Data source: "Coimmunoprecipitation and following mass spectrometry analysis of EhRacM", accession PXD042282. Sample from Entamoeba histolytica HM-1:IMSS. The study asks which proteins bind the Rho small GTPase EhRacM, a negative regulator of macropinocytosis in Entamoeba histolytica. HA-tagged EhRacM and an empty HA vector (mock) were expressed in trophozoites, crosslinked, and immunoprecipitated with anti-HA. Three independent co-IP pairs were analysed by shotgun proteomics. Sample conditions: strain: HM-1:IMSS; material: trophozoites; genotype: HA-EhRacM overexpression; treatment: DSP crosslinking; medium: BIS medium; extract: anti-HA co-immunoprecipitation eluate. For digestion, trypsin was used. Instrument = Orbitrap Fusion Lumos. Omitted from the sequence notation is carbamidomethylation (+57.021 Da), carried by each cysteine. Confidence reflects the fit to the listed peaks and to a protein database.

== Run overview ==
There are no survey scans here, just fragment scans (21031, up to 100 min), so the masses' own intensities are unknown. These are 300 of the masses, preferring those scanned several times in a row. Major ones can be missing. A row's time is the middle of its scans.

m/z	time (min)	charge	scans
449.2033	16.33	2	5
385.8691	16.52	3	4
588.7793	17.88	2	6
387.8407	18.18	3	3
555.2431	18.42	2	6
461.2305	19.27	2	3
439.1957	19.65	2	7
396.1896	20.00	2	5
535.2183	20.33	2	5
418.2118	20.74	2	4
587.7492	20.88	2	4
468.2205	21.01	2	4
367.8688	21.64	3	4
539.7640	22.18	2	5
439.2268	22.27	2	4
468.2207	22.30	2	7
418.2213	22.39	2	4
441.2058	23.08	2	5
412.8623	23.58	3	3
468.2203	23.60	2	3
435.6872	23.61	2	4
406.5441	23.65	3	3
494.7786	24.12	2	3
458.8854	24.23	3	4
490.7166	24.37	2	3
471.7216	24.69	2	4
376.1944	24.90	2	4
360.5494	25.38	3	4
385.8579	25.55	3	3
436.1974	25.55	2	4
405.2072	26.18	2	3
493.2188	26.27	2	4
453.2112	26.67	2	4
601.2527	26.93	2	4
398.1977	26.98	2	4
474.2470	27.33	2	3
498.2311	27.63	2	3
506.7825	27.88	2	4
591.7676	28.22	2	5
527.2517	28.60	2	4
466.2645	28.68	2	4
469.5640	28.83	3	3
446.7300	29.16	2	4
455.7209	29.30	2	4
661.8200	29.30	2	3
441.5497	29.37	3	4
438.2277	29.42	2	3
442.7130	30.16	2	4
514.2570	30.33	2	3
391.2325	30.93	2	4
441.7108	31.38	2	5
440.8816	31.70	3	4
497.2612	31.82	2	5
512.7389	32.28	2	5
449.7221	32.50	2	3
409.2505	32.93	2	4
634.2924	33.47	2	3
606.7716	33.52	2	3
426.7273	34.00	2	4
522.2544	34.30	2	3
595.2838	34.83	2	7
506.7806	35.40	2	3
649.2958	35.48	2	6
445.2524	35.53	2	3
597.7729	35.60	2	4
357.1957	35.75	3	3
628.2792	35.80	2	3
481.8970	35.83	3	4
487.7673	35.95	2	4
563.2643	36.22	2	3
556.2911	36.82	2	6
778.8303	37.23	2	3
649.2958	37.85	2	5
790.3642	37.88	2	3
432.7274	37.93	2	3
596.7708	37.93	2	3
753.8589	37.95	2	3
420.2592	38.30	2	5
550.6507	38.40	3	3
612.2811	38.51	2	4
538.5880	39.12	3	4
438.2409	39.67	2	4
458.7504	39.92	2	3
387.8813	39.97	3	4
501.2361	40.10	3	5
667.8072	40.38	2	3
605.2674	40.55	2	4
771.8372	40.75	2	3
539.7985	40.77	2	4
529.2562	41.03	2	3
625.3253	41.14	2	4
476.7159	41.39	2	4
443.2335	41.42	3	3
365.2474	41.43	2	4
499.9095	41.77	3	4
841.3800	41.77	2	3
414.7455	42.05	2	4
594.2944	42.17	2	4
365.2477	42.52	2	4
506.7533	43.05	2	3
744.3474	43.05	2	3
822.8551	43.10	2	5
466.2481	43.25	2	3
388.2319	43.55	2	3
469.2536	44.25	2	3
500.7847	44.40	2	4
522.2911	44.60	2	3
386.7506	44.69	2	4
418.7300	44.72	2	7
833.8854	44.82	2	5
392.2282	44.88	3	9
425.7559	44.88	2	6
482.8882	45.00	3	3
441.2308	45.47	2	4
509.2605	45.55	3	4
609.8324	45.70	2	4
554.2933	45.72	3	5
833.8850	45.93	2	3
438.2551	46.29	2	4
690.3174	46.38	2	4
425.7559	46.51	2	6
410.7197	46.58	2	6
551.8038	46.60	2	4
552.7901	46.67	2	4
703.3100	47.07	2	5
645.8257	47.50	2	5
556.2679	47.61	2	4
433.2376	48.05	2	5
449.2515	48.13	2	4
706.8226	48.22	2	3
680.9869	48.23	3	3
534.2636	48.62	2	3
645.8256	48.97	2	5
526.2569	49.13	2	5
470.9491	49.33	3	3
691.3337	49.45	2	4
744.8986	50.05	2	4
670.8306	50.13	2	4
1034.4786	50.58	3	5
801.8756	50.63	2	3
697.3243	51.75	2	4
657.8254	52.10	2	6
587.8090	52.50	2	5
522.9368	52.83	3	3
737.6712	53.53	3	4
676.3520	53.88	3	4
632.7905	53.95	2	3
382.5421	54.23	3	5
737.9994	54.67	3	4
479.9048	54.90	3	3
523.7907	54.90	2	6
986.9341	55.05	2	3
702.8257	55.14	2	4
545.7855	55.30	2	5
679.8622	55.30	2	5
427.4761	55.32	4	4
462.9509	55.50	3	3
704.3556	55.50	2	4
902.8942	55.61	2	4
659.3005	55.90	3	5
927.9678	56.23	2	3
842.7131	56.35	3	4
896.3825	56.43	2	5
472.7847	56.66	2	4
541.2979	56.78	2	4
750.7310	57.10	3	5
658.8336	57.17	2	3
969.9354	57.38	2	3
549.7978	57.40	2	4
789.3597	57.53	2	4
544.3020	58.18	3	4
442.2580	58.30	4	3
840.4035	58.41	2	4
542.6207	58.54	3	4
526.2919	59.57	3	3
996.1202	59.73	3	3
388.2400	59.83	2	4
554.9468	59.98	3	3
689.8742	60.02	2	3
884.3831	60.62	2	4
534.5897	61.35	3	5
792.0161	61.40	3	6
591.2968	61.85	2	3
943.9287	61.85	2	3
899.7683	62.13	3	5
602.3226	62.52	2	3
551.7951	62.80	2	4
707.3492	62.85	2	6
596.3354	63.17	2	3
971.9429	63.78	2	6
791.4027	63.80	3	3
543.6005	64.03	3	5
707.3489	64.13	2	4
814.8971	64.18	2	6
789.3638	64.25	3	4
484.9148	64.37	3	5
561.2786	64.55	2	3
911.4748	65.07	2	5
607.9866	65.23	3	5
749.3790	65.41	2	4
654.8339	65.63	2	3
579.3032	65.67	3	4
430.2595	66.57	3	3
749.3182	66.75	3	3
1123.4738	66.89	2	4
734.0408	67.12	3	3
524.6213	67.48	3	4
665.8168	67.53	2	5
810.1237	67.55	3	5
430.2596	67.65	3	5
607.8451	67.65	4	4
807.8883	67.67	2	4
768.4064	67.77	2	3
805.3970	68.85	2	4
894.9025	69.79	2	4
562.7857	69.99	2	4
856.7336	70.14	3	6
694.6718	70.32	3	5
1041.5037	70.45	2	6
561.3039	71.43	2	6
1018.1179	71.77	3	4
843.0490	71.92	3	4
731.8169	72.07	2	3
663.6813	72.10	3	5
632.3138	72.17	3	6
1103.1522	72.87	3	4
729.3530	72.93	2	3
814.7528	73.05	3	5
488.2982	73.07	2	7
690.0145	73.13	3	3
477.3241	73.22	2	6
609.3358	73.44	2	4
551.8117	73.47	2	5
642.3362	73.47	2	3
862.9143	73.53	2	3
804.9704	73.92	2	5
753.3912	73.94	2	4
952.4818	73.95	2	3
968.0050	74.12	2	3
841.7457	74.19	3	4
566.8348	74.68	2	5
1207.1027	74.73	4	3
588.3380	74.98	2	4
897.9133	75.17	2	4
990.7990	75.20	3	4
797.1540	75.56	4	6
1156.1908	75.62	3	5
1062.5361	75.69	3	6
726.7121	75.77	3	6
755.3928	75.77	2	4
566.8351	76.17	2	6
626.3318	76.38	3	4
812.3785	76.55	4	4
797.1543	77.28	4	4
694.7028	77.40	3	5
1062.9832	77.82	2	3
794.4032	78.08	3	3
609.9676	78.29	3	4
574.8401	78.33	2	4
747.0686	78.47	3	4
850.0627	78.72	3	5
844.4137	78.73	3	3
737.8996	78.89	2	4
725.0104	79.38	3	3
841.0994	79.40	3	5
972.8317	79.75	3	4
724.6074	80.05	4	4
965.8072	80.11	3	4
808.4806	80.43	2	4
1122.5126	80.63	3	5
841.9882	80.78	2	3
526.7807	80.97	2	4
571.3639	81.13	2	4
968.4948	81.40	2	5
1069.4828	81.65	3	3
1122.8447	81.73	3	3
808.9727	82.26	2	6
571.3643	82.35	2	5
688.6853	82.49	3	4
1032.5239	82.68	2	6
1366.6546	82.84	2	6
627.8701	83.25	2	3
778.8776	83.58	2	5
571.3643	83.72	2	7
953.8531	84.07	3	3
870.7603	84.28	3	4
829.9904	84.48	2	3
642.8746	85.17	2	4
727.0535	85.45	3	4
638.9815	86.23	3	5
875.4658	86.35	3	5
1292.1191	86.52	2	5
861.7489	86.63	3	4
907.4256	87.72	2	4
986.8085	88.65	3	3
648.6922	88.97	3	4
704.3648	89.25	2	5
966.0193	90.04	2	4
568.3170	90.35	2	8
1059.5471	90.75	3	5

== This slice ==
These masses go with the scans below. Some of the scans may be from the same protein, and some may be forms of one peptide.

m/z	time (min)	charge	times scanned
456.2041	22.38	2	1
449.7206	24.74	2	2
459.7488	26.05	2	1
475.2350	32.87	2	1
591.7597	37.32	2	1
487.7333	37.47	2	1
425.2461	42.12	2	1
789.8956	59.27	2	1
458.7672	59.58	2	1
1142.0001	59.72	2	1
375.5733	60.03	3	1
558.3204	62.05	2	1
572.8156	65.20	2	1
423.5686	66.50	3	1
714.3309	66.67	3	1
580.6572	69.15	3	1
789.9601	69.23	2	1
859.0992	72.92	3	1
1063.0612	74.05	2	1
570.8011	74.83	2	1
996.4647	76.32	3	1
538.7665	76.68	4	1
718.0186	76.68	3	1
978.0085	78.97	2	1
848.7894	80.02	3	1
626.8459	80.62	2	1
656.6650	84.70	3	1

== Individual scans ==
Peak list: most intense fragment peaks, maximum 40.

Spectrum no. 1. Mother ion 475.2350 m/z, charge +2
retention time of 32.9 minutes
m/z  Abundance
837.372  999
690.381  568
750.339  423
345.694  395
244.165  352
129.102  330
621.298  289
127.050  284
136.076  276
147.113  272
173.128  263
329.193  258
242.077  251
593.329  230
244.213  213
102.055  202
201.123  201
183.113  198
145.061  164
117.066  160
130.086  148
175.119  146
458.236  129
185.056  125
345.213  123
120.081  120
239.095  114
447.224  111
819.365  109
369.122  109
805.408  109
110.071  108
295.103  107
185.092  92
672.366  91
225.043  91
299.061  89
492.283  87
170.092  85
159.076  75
Proposed sequence: GSDPTFTPK (confident)
From: WW domain-containing protein (EHI_068340, C4LU27)
Identified fragments:
y1: 147.113
y2: 244.165
y3: 345.213
y4: 492.283
y5: 593.329
y6: 690.381
y6^2: 345.694
y7: 805.408
b2: 145.061
y1-H2O: 129.102
y1-NH3: 130.086
y6-H2O: 672.366
b2-H2O: 127.050
b3-H2O: 242.077
a2: 117.066
int. PTFT: 447.224
Imm-F: 120.081

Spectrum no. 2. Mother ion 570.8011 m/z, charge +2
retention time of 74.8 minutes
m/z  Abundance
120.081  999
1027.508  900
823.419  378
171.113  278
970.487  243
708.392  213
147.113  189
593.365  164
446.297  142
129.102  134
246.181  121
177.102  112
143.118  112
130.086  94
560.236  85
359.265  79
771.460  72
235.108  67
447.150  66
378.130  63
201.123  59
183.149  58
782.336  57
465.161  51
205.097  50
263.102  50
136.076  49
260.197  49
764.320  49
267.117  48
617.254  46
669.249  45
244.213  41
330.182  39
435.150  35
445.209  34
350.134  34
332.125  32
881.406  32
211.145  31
Proposed sequence: IGFDDFSLVK (confident)
From: non-specific serine/threonine protein kinase (EHI_004790, A0A8U0WQ28)
Identified fragments:
y1: 147.113
y2: 246.181
y3: 359.265
y4: 446.297
y5: 593.365
y6: 708.392
y7: 823.419
y8: 970.487
y9: 1027.508
b2: 171.113
b7: 782.336
y1-H2O: 129.102
y1-NH3: 130.086
b7-H2O: 764.320
a2: 143.118
int. GF-CO: 177.102
int. SL: 201.123
int. GF: 205.097
int. FS: 235.108
int. FD: 263.102
int. DFS-H2O: 332.125
int. DFS: 350.134
int. FDD: 378.130
int. GFDD: 435.150
int. DDFS: 465.161
Imm-F: 120.081

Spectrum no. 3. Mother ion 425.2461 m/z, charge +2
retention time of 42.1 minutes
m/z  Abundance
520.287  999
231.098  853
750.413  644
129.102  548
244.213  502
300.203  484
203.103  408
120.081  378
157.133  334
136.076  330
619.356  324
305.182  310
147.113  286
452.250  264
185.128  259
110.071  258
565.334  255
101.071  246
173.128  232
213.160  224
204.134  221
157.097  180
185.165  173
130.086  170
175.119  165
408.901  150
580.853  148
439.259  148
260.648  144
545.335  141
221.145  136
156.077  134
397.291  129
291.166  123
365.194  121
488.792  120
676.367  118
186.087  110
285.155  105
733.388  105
Proposed sequence: VGQLFTGK (confident)
From: WW domain-containing protein (EHI_068340, C4LU27)
Identified fragments:
y1: 147.113
y2: 204.134
y3: 305.182
y4: 452.250
y5: 565.334
y7: 750.413
b2: 157.097
b3: 285.155
y1-NH3: 130.086
y6-NH3: 676.367
y7-NH3: 733.388
a2: 129.102
Imm-Q: 101.071
Imm-F: 120.081

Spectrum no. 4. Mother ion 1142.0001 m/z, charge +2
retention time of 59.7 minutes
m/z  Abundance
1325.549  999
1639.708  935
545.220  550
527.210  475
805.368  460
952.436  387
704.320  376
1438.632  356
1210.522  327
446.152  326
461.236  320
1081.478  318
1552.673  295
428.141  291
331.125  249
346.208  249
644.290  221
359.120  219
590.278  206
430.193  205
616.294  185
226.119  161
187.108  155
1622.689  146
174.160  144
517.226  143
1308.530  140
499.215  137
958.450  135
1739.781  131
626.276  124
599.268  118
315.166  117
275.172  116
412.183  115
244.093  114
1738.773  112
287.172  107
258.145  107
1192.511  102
Proposed sequence: VSGADDVSNIDEEFTNEDAQK (confident)
From: non-specific serine/threonine protein kinase (EHI_004790, A0A8U0WQ28)
Identified fragments:
y2: 275.172
y3: 346.208
y4: 461.236
y5: 590.278
y6: 704.320
y7: 805.368
y8: 952.436
y9: 1081.478
y10: 1210.522
y11: 1325.549
y12: 1438.632
y13: 1552.673
y14: 1639.708
y15: 1738.773
b2: 187.108
b4: 315.166
b5: 430.193
b6: 545.220
b7: 644.290
b10: 958.450
y2-NH3: 258.145
y10-H2O: 1192.511
y11-NH3: 1308.530
y14-NH3: 1622.689
b3-H2O: 226.119
b5-H2O: 412.183
b6-H2O: 527.210
b7-H2O: 626.276
a4: 287.172
a6: 517.226
a7: 616.294
int. NE: 244.093
int. SGAD: 331.125
int. NED: 359.120
y15 iso1: 1739.781

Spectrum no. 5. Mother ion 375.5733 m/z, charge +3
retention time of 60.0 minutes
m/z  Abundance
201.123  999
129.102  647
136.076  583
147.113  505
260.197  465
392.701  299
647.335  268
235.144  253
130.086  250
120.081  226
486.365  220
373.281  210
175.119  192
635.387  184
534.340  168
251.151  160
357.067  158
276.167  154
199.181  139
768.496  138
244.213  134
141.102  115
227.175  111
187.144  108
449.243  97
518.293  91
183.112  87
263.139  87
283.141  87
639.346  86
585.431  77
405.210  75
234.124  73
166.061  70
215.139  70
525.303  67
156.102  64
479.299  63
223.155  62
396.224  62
Proposed sequence: DLKPANLLLK (confident)
From: Protein kinase domain containing protein (EHI_111230, C4M5H2)
Identified fragments:
y1: 147.113
y2: 260.197
y3: 373.281
y3^2: 187.144
y4: 486.365
y7: 768.496
b5: 525.303
b6: 639.346
y1-H2O: 129.102
y1-NH3: 130.086
a2: 201.123
int. PAN: 283.141
int. PANL: 396.224

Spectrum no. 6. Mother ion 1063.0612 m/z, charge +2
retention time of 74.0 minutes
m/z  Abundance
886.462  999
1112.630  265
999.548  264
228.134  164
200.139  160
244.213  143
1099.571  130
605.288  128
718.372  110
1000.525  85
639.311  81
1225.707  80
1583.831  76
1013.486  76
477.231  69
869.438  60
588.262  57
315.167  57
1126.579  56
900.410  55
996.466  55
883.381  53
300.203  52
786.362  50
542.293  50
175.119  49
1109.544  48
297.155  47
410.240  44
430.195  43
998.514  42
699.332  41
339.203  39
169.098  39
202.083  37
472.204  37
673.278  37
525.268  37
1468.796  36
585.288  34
Proposed sequence: NISNLDDQIIIPAIQNDTK (confident)
From: Uncharacterized protein (EHI_070700, C4M5S1)
Identified fragments:
y4: 477.231
y5: 605.288
y6: 718.372
y8: 886.462
y9: 999.548
y10: 1112.630
y11: 1225.707
y13: 1468.796
y14: 1583.831
b2: 228.134
b3: 315.167
b5: 542.293
b8: 900.410
b9: 1013.486
b10: 1126.579
y5-NH3: 588.262
y8-NH3: 869.438
b3-H2O: 297.155
b5-NH3: 525.268
b6-H2O: 639.311
b8-NH3: 883.381
b9-NH3: 996.466
b10-NH3: 1109.544
a2: 200.139
int. PA: 169.098
int. SN: 202.083
int. PAIQ: 410.240
int. SNLD: 430.195
int. LDDQ: 472.204

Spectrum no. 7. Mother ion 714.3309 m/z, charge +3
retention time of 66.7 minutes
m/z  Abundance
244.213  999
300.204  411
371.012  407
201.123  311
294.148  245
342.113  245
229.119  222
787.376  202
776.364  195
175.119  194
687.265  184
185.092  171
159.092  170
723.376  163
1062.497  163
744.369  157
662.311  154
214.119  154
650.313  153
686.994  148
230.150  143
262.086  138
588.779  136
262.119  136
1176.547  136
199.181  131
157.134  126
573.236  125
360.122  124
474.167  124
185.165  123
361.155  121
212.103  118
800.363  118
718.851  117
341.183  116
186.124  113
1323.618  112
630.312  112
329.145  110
Proposed sequence: QTM[Oxidation]NVDIFNFQHNLEM[Oxidation]K (confident)
From: Uncharacterized protein (EHI_070700, C4M5S1)
Identified fragments:
y2: 294.148
y3^2: 212.103
y5: 650.313
y6: 787.376
y8: 1062.497
y9: 1176.547
y9^2: 588.779
y10: 1323.618
y10^2: 662.311
y11^2: 718.851
y12^2: 776.364
y2-CH4SO: 230.150
y6-CH4SO: 723.376
y10-CH4SO^2: 630.312
y12-CH4SO^2: 744.369
b3-NH3: 360.122
b4-NH3: 474.167
b5-NH3: 573.236
b6-H2O: 687.265
b7-H2O: 800.363
int. NVD: 329.145
int. M[Oxidation]NV: 361.155

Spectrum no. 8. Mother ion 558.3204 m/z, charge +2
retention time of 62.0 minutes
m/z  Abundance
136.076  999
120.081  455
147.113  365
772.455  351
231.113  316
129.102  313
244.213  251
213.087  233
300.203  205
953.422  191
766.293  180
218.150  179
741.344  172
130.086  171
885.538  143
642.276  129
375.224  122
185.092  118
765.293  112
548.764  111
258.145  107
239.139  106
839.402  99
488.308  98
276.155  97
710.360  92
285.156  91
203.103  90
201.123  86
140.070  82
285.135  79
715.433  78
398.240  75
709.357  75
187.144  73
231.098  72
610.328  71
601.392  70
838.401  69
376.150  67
Proposed sequence: ETLGNLLVEK (confident)
From: Uncharacterized protein (EHI_070700, C4M5S1)
Identified fragments:
y1: 147.113
y2: 276.155
y3: 375.224
y4: 488.308
y5: 601.392
y6: 715.433
y7: 772.455
y8: 885.538
b2: 231.098
y1-H2O: 129.102
y1-NH3: 130.086
y2-H2O: 258.145
b2-H2O: 213.087
a2: 203.103
int. LGN: 285.156
int. LGNL: 398.240

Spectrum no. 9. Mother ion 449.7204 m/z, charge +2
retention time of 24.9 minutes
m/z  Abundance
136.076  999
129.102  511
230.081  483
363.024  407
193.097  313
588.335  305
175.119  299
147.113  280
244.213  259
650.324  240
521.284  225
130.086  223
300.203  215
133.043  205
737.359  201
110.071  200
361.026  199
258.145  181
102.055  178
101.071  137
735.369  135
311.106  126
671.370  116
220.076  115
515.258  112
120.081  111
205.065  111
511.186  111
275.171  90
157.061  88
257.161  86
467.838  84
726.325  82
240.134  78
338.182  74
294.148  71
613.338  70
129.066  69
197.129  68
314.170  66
Proposed sequence: YM[Oxidation]EAIQK (confident)
From: Uncharacterized protein (EHI_070700, C4M5S1)
Identified fragments:
y1: 147.113
y2: 275.171
y5: 588.335
y6: 735.369
b2: 311.106
b4: 511.186
y1-H2O: 129.102
y1-NH3: 130.086
y2-H2O: 257.161
y2-NH3: 258.145
y6-CH4SO: 671.370
int. EAI: 314.170
Imm-Q: 101.071
Imm-E: 102.055
Imm-Y: 136.076

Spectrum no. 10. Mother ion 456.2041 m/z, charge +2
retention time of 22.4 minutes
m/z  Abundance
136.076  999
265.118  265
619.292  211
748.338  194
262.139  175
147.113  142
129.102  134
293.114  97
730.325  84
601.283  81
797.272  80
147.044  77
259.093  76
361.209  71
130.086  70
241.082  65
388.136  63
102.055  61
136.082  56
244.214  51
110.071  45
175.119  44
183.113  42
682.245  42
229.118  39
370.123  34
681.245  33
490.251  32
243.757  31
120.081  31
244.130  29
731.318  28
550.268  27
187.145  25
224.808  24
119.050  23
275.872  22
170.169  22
Proposed sequence: YEEEVDK (confident)
From: WW domain-containing protein (EHI_068340, C4LU27)
Identified fragments:
y1: 147.113
y2: 262.139
y3: 361.209
y4: 490.251
y5: 619.292
y6: 748.338
b2: 293.114
y1-H2O: 129.102
y1-NH3: 130.086
y2-H2O: 244.130
y5-H2O: 601.283
y6-H2O: 730.325
a2: 265.118
int. EV: 229.118
int. EE-H2O: 241.082
int. EE: 259.093
int. EEE-H2O: 370.123
int. EEE: 388.136
Imm-E: 102.055
Imm-Y: 136.076

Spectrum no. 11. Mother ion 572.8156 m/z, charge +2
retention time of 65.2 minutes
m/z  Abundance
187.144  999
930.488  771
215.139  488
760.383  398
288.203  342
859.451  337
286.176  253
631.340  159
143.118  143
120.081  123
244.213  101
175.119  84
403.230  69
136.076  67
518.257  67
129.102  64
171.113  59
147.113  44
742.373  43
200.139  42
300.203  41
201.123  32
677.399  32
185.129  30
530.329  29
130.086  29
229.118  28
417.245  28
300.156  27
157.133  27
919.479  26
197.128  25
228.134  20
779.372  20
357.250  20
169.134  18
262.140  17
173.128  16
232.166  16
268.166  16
Proposed sequence: TLAVELDDLR (confident)
From: WW domain-containing protein (EHI_068340, C4LU27)
Identified fragments:
y1: 175.119
y2: 288.203
y3: 403.230
y4: 518.257
y5: 631.340
y6: 760.383
y7: 859.451
y8: 930.488
b2: 215.139
b3: 286.176
y6-H2O: 742.373
b2-H2O: 197.128
b3-H2O: 268.166
a2: 187.144
int. AV-CO: 143.118
int. LA-CO: 157.133
int. AV: 171.113
int. LA: 185.129
int. VE-CO: 201.123
int. VE: 229.118
int. AVE: 300.156

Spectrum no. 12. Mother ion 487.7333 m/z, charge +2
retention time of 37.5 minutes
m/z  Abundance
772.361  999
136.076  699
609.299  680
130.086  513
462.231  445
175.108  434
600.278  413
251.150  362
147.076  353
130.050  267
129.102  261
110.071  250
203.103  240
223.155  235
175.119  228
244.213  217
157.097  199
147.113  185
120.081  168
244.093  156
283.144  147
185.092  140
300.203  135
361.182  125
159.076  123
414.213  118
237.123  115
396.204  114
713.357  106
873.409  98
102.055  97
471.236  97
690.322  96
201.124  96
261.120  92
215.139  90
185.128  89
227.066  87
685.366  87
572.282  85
Proposed sequence: TTYFTGER (confident)
From: WW domain-containing protein (EHI_068340, C4LU27)
Identified fragments:
y1: 175.119
y3: 361.182
y4: 462.231
y5: 609.299
y6: 772.361
y7: 873.409
b2: 203.103
b2-H2O: 185.092
a2: 175.108
int. TG: 159.076
Imm-E: 102.055
Imm-F: 120.081
Imm-Y: 136.076

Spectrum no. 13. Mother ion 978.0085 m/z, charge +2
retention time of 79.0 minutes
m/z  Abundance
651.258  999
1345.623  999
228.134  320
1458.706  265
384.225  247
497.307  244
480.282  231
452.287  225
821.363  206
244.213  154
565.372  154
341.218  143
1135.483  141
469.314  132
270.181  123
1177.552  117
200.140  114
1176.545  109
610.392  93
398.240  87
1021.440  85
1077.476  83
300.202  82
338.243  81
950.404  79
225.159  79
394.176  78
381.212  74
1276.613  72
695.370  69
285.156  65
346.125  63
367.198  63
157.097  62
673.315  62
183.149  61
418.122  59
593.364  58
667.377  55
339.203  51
Proposed sequence: GVLNILPINAEGLPCCSK (confident)
From: WW domain-containing protein (EHI_068340, C4LU27)
Identified fragments:
y3: 394.176
y5: 651.258
y7: 821.363
y8: 950.404
y9: 1021.440
y10: 1135.483
y12: 1345.623
y12^2: 673.315
y13: 1458.706
b2: 157.097
b3: 270.181
b4: 384.225
b5: 497.307
b6: 610.392
b4-NH3: 367.198
b5-NH3: 480.282
b6-NH3: 593.364
a5: 469.314
int. LN-CO: 200.140
int. LN: 228.134
int. LNI: 341.218
int. PCC: 418.122

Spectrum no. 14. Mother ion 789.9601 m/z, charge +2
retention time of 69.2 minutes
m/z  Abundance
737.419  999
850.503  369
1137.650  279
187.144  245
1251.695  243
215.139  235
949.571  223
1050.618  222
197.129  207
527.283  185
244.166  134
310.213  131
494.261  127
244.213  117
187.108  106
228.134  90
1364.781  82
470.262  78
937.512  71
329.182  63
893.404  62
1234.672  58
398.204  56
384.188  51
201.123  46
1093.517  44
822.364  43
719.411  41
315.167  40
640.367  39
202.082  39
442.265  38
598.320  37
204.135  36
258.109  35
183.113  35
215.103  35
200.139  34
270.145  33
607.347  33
Proposed sequence: ITLNSTVIPLGPEPK (confident)
From: WW domain-containing protein (EHI_068340, C4LU27)
Identified fragments:
y2: 244.166
y4: 470.262
y5: 527.283
y6: 640.367
y7: 737.419
y8: 850.503
y9: 949.571
y10: 1050.618
y11: 1137.650
y12: 1251.695
y13: 1364.781
b2: 215.139
b4: 442.265
y7-H2O: 719.411
y12-NH3: 1234.672
b2-H2O: 197.129
b3-H2O: 310.213
a2: 187.144
int. TV-H2O: 183.113
int. LN-CO: 200.139
int. TV: 201.123
int. NS: 202.082
int. LN: 228.134
int. LNS: 315.167
int. TLN: 329.182
int. PLGPE: 494.261

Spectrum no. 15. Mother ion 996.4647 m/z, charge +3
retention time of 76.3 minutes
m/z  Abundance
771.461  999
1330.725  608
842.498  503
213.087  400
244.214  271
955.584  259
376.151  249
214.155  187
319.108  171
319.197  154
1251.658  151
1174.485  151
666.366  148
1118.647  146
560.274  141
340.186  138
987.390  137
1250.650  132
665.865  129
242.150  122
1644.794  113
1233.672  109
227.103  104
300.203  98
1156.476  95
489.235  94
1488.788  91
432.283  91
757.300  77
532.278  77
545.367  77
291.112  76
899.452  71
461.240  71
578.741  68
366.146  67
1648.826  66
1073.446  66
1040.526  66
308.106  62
Proposed sequence: QLSSEDDQTSTFCGTPDYLAPEILTAK (fairly confident)
From: non-specific serine/threonine protein kinase (EHI_004790, A0A8U0WQ28)
Identified fragments:
y3: 319.197
y4: 432.283
y5: 545.367
y7: 771.461
y8: 842.498
y9: 955.584
y10: 1118.647
y11: 1233.672
y12: 1330.725
y12^2: 665.865
y14: 1488.788
y15: 1648.826
b2: 242.150
b7-H2O: 757.300
b9-NH3: 987.390
b10-H2O: 1073.446
b11-H2O: 1174.485
a2: 214.155
int. PD: 213.087
int. PE: 227.103
int. FC: 308.106
int. CGT: 319.108
int. PEI: 340.186
int. PDY: 376.151
int. PDYL: 489.235
int. PDYLA: 560.274
y12^2 iso1: 666.366

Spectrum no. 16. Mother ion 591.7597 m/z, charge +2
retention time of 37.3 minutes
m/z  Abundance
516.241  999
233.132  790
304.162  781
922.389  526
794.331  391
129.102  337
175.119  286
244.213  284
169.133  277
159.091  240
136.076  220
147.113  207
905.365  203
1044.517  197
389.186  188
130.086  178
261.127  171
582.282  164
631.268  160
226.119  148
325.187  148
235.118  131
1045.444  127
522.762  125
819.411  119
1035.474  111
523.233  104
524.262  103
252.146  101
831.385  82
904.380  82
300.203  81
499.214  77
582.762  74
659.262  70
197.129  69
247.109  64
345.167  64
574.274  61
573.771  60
Proposed sequence: M[Oxidation]LQYDPDER (confident)
From: Protein kinase domain containing protein (EHI_111230, C4M5H2)
Identified fragments:
y1: 175.119
y2: 304.162
y4: 516.241
y5: 631.268
y6: 794.331
y7: 922.389
y8: 1035.474
b2: 261.127
b3: 389.186
y4-NH3: 499.214
y7-H2O: 904.380
y7-NH3: 905.365
b2-CH4SO: 197.129
b3-CH4SO: 325.187
a2: 233.132
Imm-Y: 136.076

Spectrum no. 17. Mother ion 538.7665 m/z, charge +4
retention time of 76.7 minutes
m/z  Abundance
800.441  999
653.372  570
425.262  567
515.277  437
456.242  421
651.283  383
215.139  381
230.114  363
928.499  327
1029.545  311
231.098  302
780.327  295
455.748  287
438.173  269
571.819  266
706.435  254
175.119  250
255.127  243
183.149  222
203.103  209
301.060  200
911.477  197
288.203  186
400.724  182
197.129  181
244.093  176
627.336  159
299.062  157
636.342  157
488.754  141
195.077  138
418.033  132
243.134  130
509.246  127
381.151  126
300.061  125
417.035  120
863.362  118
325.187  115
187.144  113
Proposed sequence: DQHGVNETELTQFIDHLR (confident)
From: Uncharacterized protein (EHI_070700, C4M5S1)
Identified fragments:
y1: 175.119
y2: 288.203
y3: 425.262
y5: 653.372
y6: 800.441
y6^2: 400.724
y7: 928.499
y8: 1029.545
y8^2: 515.277
y9^2: 571.819
y10^2: 636.342
b2: 244.093
b3: 381.151
b4: 438.173
b6: 651.283
b7: 780.327
y7-NH3: 911.477
y7-H2O^2: 455.748
y7-NH3^2: 456.242
y10-H2O^2: 627.336
b8-H2O: 863.362
int. LT-CO: 187.144
int. LT-H2O: 197.129
int. ET-CO: 203.103
int. LT: 215.139
int. TQ: 230.114
int. ET: 231.098
int. EL: 243.134

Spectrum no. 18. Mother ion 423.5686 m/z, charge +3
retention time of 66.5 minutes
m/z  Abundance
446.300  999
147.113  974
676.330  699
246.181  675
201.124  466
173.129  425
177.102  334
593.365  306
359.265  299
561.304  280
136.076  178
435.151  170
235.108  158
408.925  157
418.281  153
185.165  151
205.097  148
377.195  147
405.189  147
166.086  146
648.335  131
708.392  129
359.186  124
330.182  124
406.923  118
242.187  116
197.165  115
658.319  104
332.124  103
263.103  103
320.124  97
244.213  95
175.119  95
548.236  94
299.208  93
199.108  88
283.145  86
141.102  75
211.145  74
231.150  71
Against scan 2, the neutral mass is about 128.10 Da heavier. The peaks in common include that scan's y1, y2, y3, y4, y5 and y6. Shifted by that mass: that scan's b2 to 299.208 (b3 here).
Proposed sequence: KIGFDDFSLVK (confident)
From: non-specific serine/threonine protein kinase (EHI_004790, A0A8U0WQ28)
Identified fragments:
y1: 147.113
y2: 246.181
y3: 359.265
y4: 446.300
y5: 593.365
y6: 708.392
b2: 242.187
b3: 299.208
b5: 561.304
b6: 676.330
b3-H2O^2: 141.102
b6-H2O: 658.319
a6: 648.335
int. SL-CO: 173.129
int. GF-CO: 177.102
int. SL: 201.124
int. GF: 205.097
int. FS: 235.108
int. FD: 263.103
int. GFD: 320.124
int. GFDD: 435.151

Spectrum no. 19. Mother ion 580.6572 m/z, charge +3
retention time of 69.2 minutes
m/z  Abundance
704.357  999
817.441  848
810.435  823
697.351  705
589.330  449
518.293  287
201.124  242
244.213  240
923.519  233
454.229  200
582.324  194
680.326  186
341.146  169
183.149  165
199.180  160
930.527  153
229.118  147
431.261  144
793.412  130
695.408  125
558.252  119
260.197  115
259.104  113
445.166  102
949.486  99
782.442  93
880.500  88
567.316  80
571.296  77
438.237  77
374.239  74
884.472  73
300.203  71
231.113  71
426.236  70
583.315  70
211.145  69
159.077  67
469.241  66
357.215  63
Proposed sequence: DLKPENILIDASGNIK (confident)
From: non-specific serine/threonine protein kinase (EHI_004790, A0A8U0WQ28)
Identified fragments:
y2: 260.197
y3: 374.239
y4: 431.261
y5: 518.293
y6: 589.330
y7: 704.357
y8: 817.441
y9: 930.527
b2: 229.118
b3: 357.215
b6: 697.351
b7: 810.435
b8: 923.519
b6-NH3: 680.326
b7-NH3: 793.412
b10-H2O^2: 567.316
a2: 201.124
a7: 782.442
int. AS: 159.077
int. SGN: 259.104
int. PEN: 341.146
int. PENI: 454.229
int. KPEN: 469.241

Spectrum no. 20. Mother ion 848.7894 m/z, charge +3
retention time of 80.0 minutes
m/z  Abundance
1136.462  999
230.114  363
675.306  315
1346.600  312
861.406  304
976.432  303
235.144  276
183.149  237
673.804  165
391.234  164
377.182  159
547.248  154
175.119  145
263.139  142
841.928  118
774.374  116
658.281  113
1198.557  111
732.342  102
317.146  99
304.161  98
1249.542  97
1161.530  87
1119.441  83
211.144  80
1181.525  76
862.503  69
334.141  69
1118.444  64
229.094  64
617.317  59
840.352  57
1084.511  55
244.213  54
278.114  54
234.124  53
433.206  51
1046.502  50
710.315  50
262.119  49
Proposed sequence: LTGVTPPPVPPLTIDSNIDQWQR (fairly confident)
From: WW domain-containing protein (EHI_068340, C4LU27)
Identified fragments:
y1: 175.119
y4: 617.317
y5: 732.342
y8: 1046.502
y9: 1161.530
y14^2: 841.928
b9: 862.503
Probably co-isolated: VYNFGEFLNNPICDSVQNEER, charge 3, m/z 848.72; its peaks: b2 263.139, y2 304.161, b3 377.182, y3 433.206, y4 547.248, y5 675.306, b6 710.315, y6 774.374, y7 861.406, y8 976.432, b9 1084.511, y9 1136.462, b10 1198.557, y10 1249.542, y11 1346.600

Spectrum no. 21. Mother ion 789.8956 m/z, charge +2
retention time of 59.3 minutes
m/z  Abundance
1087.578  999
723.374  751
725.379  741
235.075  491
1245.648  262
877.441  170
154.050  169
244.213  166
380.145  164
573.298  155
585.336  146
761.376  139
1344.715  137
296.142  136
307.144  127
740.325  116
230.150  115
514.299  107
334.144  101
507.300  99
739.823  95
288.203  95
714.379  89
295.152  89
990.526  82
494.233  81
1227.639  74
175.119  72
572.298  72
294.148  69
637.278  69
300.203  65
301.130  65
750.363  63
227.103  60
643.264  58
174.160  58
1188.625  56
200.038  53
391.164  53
Proposed sequence: SM[Oxidation]VGTPLYEAPEIR (confident)
From: Protein kinase domain containing protein (EHI_111230, C4M5H2)
Identified fragments:
y1: 175.119
y2: 288.203
y4: 514.299
y5: 585.336
y6: 714.379
y7: 877.441
y8: 990.526
y9: 1087.578
y10: 1188.625
y11: 1245.648
y12: 1344.715
b2: 235.075
b3: 334.144
b4: 391.164
y11-H2O: 1227.639
int. PE: 227.103

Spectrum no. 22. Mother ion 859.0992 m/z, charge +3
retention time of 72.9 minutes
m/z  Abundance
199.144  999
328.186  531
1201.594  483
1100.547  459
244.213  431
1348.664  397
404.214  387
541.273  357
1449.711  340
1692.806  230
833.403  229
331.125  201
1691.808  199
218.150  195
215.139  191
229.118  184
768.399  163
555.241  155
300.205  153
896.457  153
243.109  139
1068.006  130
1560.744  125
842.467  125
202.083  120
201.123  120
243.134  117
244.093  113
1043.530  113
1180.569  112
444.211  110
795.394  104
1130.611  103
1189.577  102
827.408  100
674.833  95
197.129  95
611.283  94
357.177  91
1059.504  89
Proposed sequence: VVELSNELNQTFTGFQNLHGEAK (confident)
From: Uncharacterized protein (EHI_070700, C4M5S1)
Identified fragments:
y2: 218.150
y4: 404.214
y5: 541.273
y7: 768.399
y8: 896.457
y9: 1043.530
y10: 1100.547
y11: 1201.594
y12: 1348.664
y12^2: 674.833
y13: 1449.711
y15: 1691.808
y19^2: 1068.006
b2: 199.144
b3: 328.186
y2-NH3: 201.123
y14-NH3: 1560.744
y19-NH3^2: 1059.504
y21-NH3^2: 1180.569
int. SN: 202.083
int. EL-CO: 215.139
int. VE: 229.118
int. NQ: 243.109
int. EL: 243.134
int. NE: 244.093
int. SNE: 331.125
int. NEL: 357.177
int. ELSN: 444.211
y15 iso1: 1692.806

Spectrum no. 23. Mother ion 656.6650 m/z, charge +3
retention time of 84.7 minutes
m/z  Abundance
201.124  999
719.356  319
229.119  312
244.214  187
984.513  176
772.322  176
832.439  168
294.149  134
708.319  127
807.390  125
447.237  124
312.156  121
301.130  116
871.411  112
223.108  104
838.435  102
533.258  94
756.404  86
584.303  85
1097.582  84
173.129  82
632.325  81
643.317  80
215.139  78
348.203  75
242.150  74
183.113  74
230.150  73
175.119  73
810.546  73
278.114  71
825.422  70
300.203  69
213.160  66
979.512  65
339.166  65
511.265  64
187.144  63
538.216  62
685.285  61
Proposed sequence: DLTLYHQILVSFEDM[Oxidation]K (fairly confident)
From: Uncharacterized protein (EHI_070700, C4M5S1)
Identified fragments:
y2: 294.149
y4: 538.216
y5: 685.285
y6: 772.322
b2: 229.119
b8: 984.513
b9: 1097.582
y2-CH4SO: 230.150
y6-CH4SO: 708.319
y7-CH4SO: 807.390
b3-H2O: 312.156
a2: 201.124
int. LT-CO: 187.144
int. LV: 213.160
int. LT: 215.139
int. QI: 242.150
int. YH: 301.130

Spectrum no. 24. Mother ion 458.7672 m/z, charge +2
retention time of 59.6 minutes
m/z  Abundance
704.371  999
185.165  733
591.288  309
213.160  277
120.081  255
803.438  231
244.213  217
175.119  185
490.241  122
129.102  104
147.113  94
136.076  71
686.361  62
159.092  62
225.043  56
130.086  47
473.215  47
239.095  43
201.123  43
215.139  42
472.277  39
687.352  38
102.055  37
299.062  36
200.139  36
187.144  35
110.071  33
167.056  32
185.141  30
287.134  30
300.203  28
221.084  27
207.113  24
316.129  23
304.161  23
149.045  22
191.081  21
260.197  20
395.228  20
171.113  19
Proposed sequence: IVLTWER (confident)
From: WW domain-containing protein (EHI_068340, C4LU27)
Identified fragments:
y1: 175.119
y2: 304.161
y3: 490.241
y4: 591.288
y5: 704.371
y6: 803.438
b2: 213.160
y2-NH3: 287.134
y3-NH3: 473.215
y5-H2O: 686.361
y5-NH3: 687.352
a2: 185.165
int. LT-CO: 187.144
int. LT: 215.139
int. WE: 316.129
Imm-E: 102.055
Imm-W: 159.092

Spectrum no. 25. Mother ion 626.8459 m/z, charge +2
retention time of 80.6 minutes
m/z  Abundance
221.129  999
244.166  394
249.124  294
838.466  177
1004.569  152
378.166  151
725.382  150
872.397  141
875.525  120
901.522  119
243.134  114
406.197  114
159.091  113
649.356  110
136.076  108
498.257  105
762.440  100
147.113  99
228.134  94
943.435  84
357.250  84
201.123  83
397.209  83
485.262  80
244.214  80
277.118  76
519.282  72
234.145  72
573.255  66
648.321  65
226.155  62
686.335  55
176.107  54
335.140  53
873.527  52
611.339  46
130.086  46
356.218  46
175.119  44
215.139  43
Proposed sequence: TFELIEYLPK (confident)
From: Uncharacterized protein (EHI_070700, C4M5S1)
Identified fragments:
y1: 147.113
y2: 244.166
y3: 357.250
y5: 649.356
y6: 762.440
y7: 875.525
y8: 1004.569
b2: 249.124
b3: 378.166
y1-NH3: 130.086
y2-H2O: 226.155
a2: 221.129
int. EL-CO: 215.139
int. EL: 243.134
int. FE: 277.118
int. ELI: 356.218
int. IEY: 406.197
int. ELIE: 485.262
int. LIEY: 519.282
Imm-Y: 136.076
Probably co-isolated: DKAEELADAVLNLTYSK, charge 3, m/z 627.33; its peaks: y2 234.145, y3 397.209, y4 498.257, b5 573.255, y5 611.339, b6 686.335, y6 725.382, y7 838.466, b8 872.397, b9 943.435

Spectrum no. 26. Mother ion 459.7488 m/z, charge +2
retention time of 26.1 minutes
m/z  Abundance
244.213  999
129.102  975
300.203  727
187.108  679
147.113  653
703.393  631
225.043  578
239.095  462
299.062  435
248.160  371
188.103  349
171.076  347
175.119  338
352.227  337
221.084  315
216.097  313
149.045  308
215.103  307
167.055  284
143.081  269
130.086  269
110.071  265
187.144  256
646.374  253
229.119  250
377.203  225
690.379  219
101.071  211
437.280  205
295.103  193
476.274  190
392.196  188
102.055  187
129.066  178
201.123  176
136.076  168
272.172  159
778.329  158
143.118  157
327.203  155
Proposed sequence: NTGGLVETK (confident)
From: WW domain-containing protein (EHI_068340, C4LU27)
Identified fragments:
y1: 147.113
y2: 248.160
y3: 377.203
y4: 476.274
y6: 646.374
y7: 703.393
b2: 216.097
y1-H2O: 129.102
y1-NH3: 130.086
a2: 188.103
int. GGLV: 327.203
Imm-E: 102.055

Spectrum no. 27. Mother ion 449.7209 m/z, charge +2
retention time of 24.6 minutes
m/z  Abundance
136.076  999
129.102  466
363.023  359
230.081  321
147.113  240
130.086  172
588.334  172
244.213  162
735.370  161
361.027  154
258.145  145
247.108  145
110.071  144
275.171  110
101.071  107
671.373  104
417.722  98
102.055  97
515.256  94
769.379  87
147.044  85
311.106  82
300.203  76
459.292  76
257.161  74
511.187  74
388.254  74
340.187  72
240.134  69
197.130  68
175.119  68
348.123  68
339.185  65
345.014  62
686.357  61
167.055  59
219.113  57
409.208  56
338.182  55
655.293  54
The same precursor as scan 9 and at about the same time. Recurring here: that scan's b2, b4, y1, y2, y5 and y6.
Proposed sequence: YM[Oxidation]EAIQK (confident)
From: Uncharacterized protein (EHI_070700, C4M5S1)
Identified fragments:
y1: 147.113
y2: 275.171
y3: 388.254
y4: 459.292
y5: 588.334
y6: 735.370
b2: 311.106
b4: 511.187
y1-H2O: 129.102
y1-NH3: 130.086
y2-H2O: 257.161
y2-NH3: 258.145
y6-CH4SO: 671.373
b2-CH4SO: 247.108
precursor-CH4SO^2: 417.722
int. M[Oxidation]EA: 348.123
Imm-Q: 101.071
Imm-E: 102.055
Imm-Y: 136.076

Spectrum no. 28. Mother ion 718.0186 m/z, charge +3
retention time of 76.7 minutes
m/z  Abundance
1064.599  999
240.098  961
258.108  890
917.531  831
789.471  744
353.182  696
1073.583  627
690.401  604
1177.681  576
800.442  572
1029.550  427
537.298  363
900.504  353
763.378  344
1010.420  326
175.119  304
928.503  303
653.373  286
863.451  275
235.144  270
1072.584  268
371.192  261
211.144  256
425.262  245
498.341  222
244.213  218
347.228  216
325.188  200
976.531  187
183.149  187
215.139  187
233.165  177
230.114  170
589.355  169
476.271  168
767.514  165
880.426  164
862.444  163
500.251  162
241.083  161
The same neutral mass as scan 17, in a different charge state and at about the same time. Recurring here: that scan's y1, y3, y5, y6, y7 and y8.
Proposed sequence: DQHGVNETELTQFIDHLR (fairly confident)
From: Uncharacterized protein (EHI_070700, C4M5S1)
Identified fragments:
y1: 175.119
y3: 425.262
y5: 653.373
y6: 800.442
y7: 928.503
y8: 1029.550
b9: 1010.420
Probably co-isolated: EQLFQVTLESLK, charge 2, m/z 717.90; its peaks: b2 258.108, y3 347.228, b3 371.192, y4 476.271, y5 589.355, y6 690.401, y7 789.471, y8 917.531, y9 1064.599, y10 1177.681

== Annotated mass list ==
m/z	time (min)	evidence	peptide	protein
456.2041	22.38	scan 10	YEEEVDK	WW domain-containing protein (C4LU27)
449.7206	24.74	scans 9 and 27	YM[Oxidation]EAIQK	Uncharacterized protein (C4M5S1)
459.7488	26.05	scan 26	NTGGLVETK	WW domain-containing protein (C4LU27)
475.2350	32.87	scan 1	GSDPTFTPK	WW domain-containing protein (C4LU27)
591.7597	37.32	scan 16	M[Oxidation]LQYDPDER	Protein kinase domain containing protein (C4M5H2)
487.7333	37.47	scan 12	TTYFTGER	WW domain-containing protein (C4LU27)
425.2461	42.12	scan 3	VGQLFTGK	WW domain-containing protein (C4LU27)
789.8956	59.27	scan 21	SM[Oxidation]VGTPLYEAPEIR	Protein kinase domain containing protein (C4M5H2)
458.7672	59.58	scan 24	IVLTWER	WW domain-containing protein (C4LU27)
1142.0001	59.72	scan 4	VSGADDVSNIDEEFTNEDAQK	non-specific serine/threonine protein kinase (A0A8U0WQ28)
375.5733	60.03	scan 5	DLKPANLLLK	Protein kinase domain containing protein (C4M5H2)
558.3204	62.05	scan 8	ETLGNLLVEK	Uncharacterized protein (C4M5S1)
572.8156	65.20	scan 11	TLAVELDDLR	WW domain-containing protein (C4LU27)
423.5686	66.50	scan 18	KIGFDDFSLVK	non-specific serine/threonine protein kinase (A0A8U0WQ28)
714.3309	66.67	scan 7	QTM[Oxidation]NVDIFNFQHNLEM[Oxidation]K	Uncharacterized protein (C4M5S1)
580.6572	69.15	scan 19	DLKPENILIDASGNIK	non-specific serine/threonine protein kinase (A0A8U0WQ28)
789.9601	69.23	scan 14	ITLNSTVIPLGPEPK	WW domain-containing protein (C4LU27)
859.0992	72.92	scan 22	VVELSNELNQTFTGFQNLHGEAK	Uncharacterized protein (C4M5S1)
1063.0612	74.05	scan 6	NISNLDDQIIIPAIQNDTK	Uncharacterized protein (C4M5S1)
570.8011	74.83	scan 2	IGFDDFSLVK	non-specific serine/threonine protein kinase (A0A8U0WQ28)
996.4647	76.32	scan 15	QLSSEDDQTSTFCGTPDYLAPEILTAK	non-specific serine/threonine protein kinase (A0A8U0WQ28)
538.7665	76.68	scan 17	DQHGVNETELTQFIDHLR	Uncharacterized protein (C4M5S1)
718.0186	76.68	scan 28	DQHGVNETELTQFIDHLR	Uncharacterized protein (C4M5S1)
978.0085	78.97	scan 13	GVLNILPINAEGLPCCSK	WW domain-containing protein (C4LU27)
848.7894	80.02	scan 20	LTGVTPPPVPPLTIDSNIDQWQR	WW domain-containing protein (C4LU27)
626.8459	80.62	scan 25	TFELIEYLPK	Uncharacterized protein (C4M5S1)
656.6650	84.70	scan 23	DLTLYHQILVSFEDM[Oxidation]K	Uncharacterized protein (C4M5S1)

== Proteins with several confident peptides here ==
- Scans 1, 3, 10, 11, 12, 13, 14, 20, 24 and 26: 10 peptides of WW domain-containing protein (EHI_068340, C4LU27). These scans cover residues 71-93, 212-219, 252-266, 441-458, 482-500, 592-598, 618-633 and 646-653 of its 800 residues.
- Scans 2, 4, 15, 18 and 19: 5 peptides of non-specific serine/threonine protein kinase (EHI_004790, A0A8U0WQ28). These scans cover residues 16-26, 145-160, 169-195 and 298-318 of its 347 residues.
- Scans 5, 16 and 21: 3 peptides of Protein kinase domain containing protein (EHI_111230, C4M5H2). These scans cover residues 260-268, 429-438 and 464-477 of its 581 residues.
- Scans 6, 7, 8, 9, 17, 22, 23, 25, 27 and 28: 8 peptides of Uncharacterized protein (EHI_070700, C4M5S1). These scans cover residues 62-84, 129-144, 251-260, 290-308, 549-565, 567-576, 596-613 and 708-714 of its 722 residues.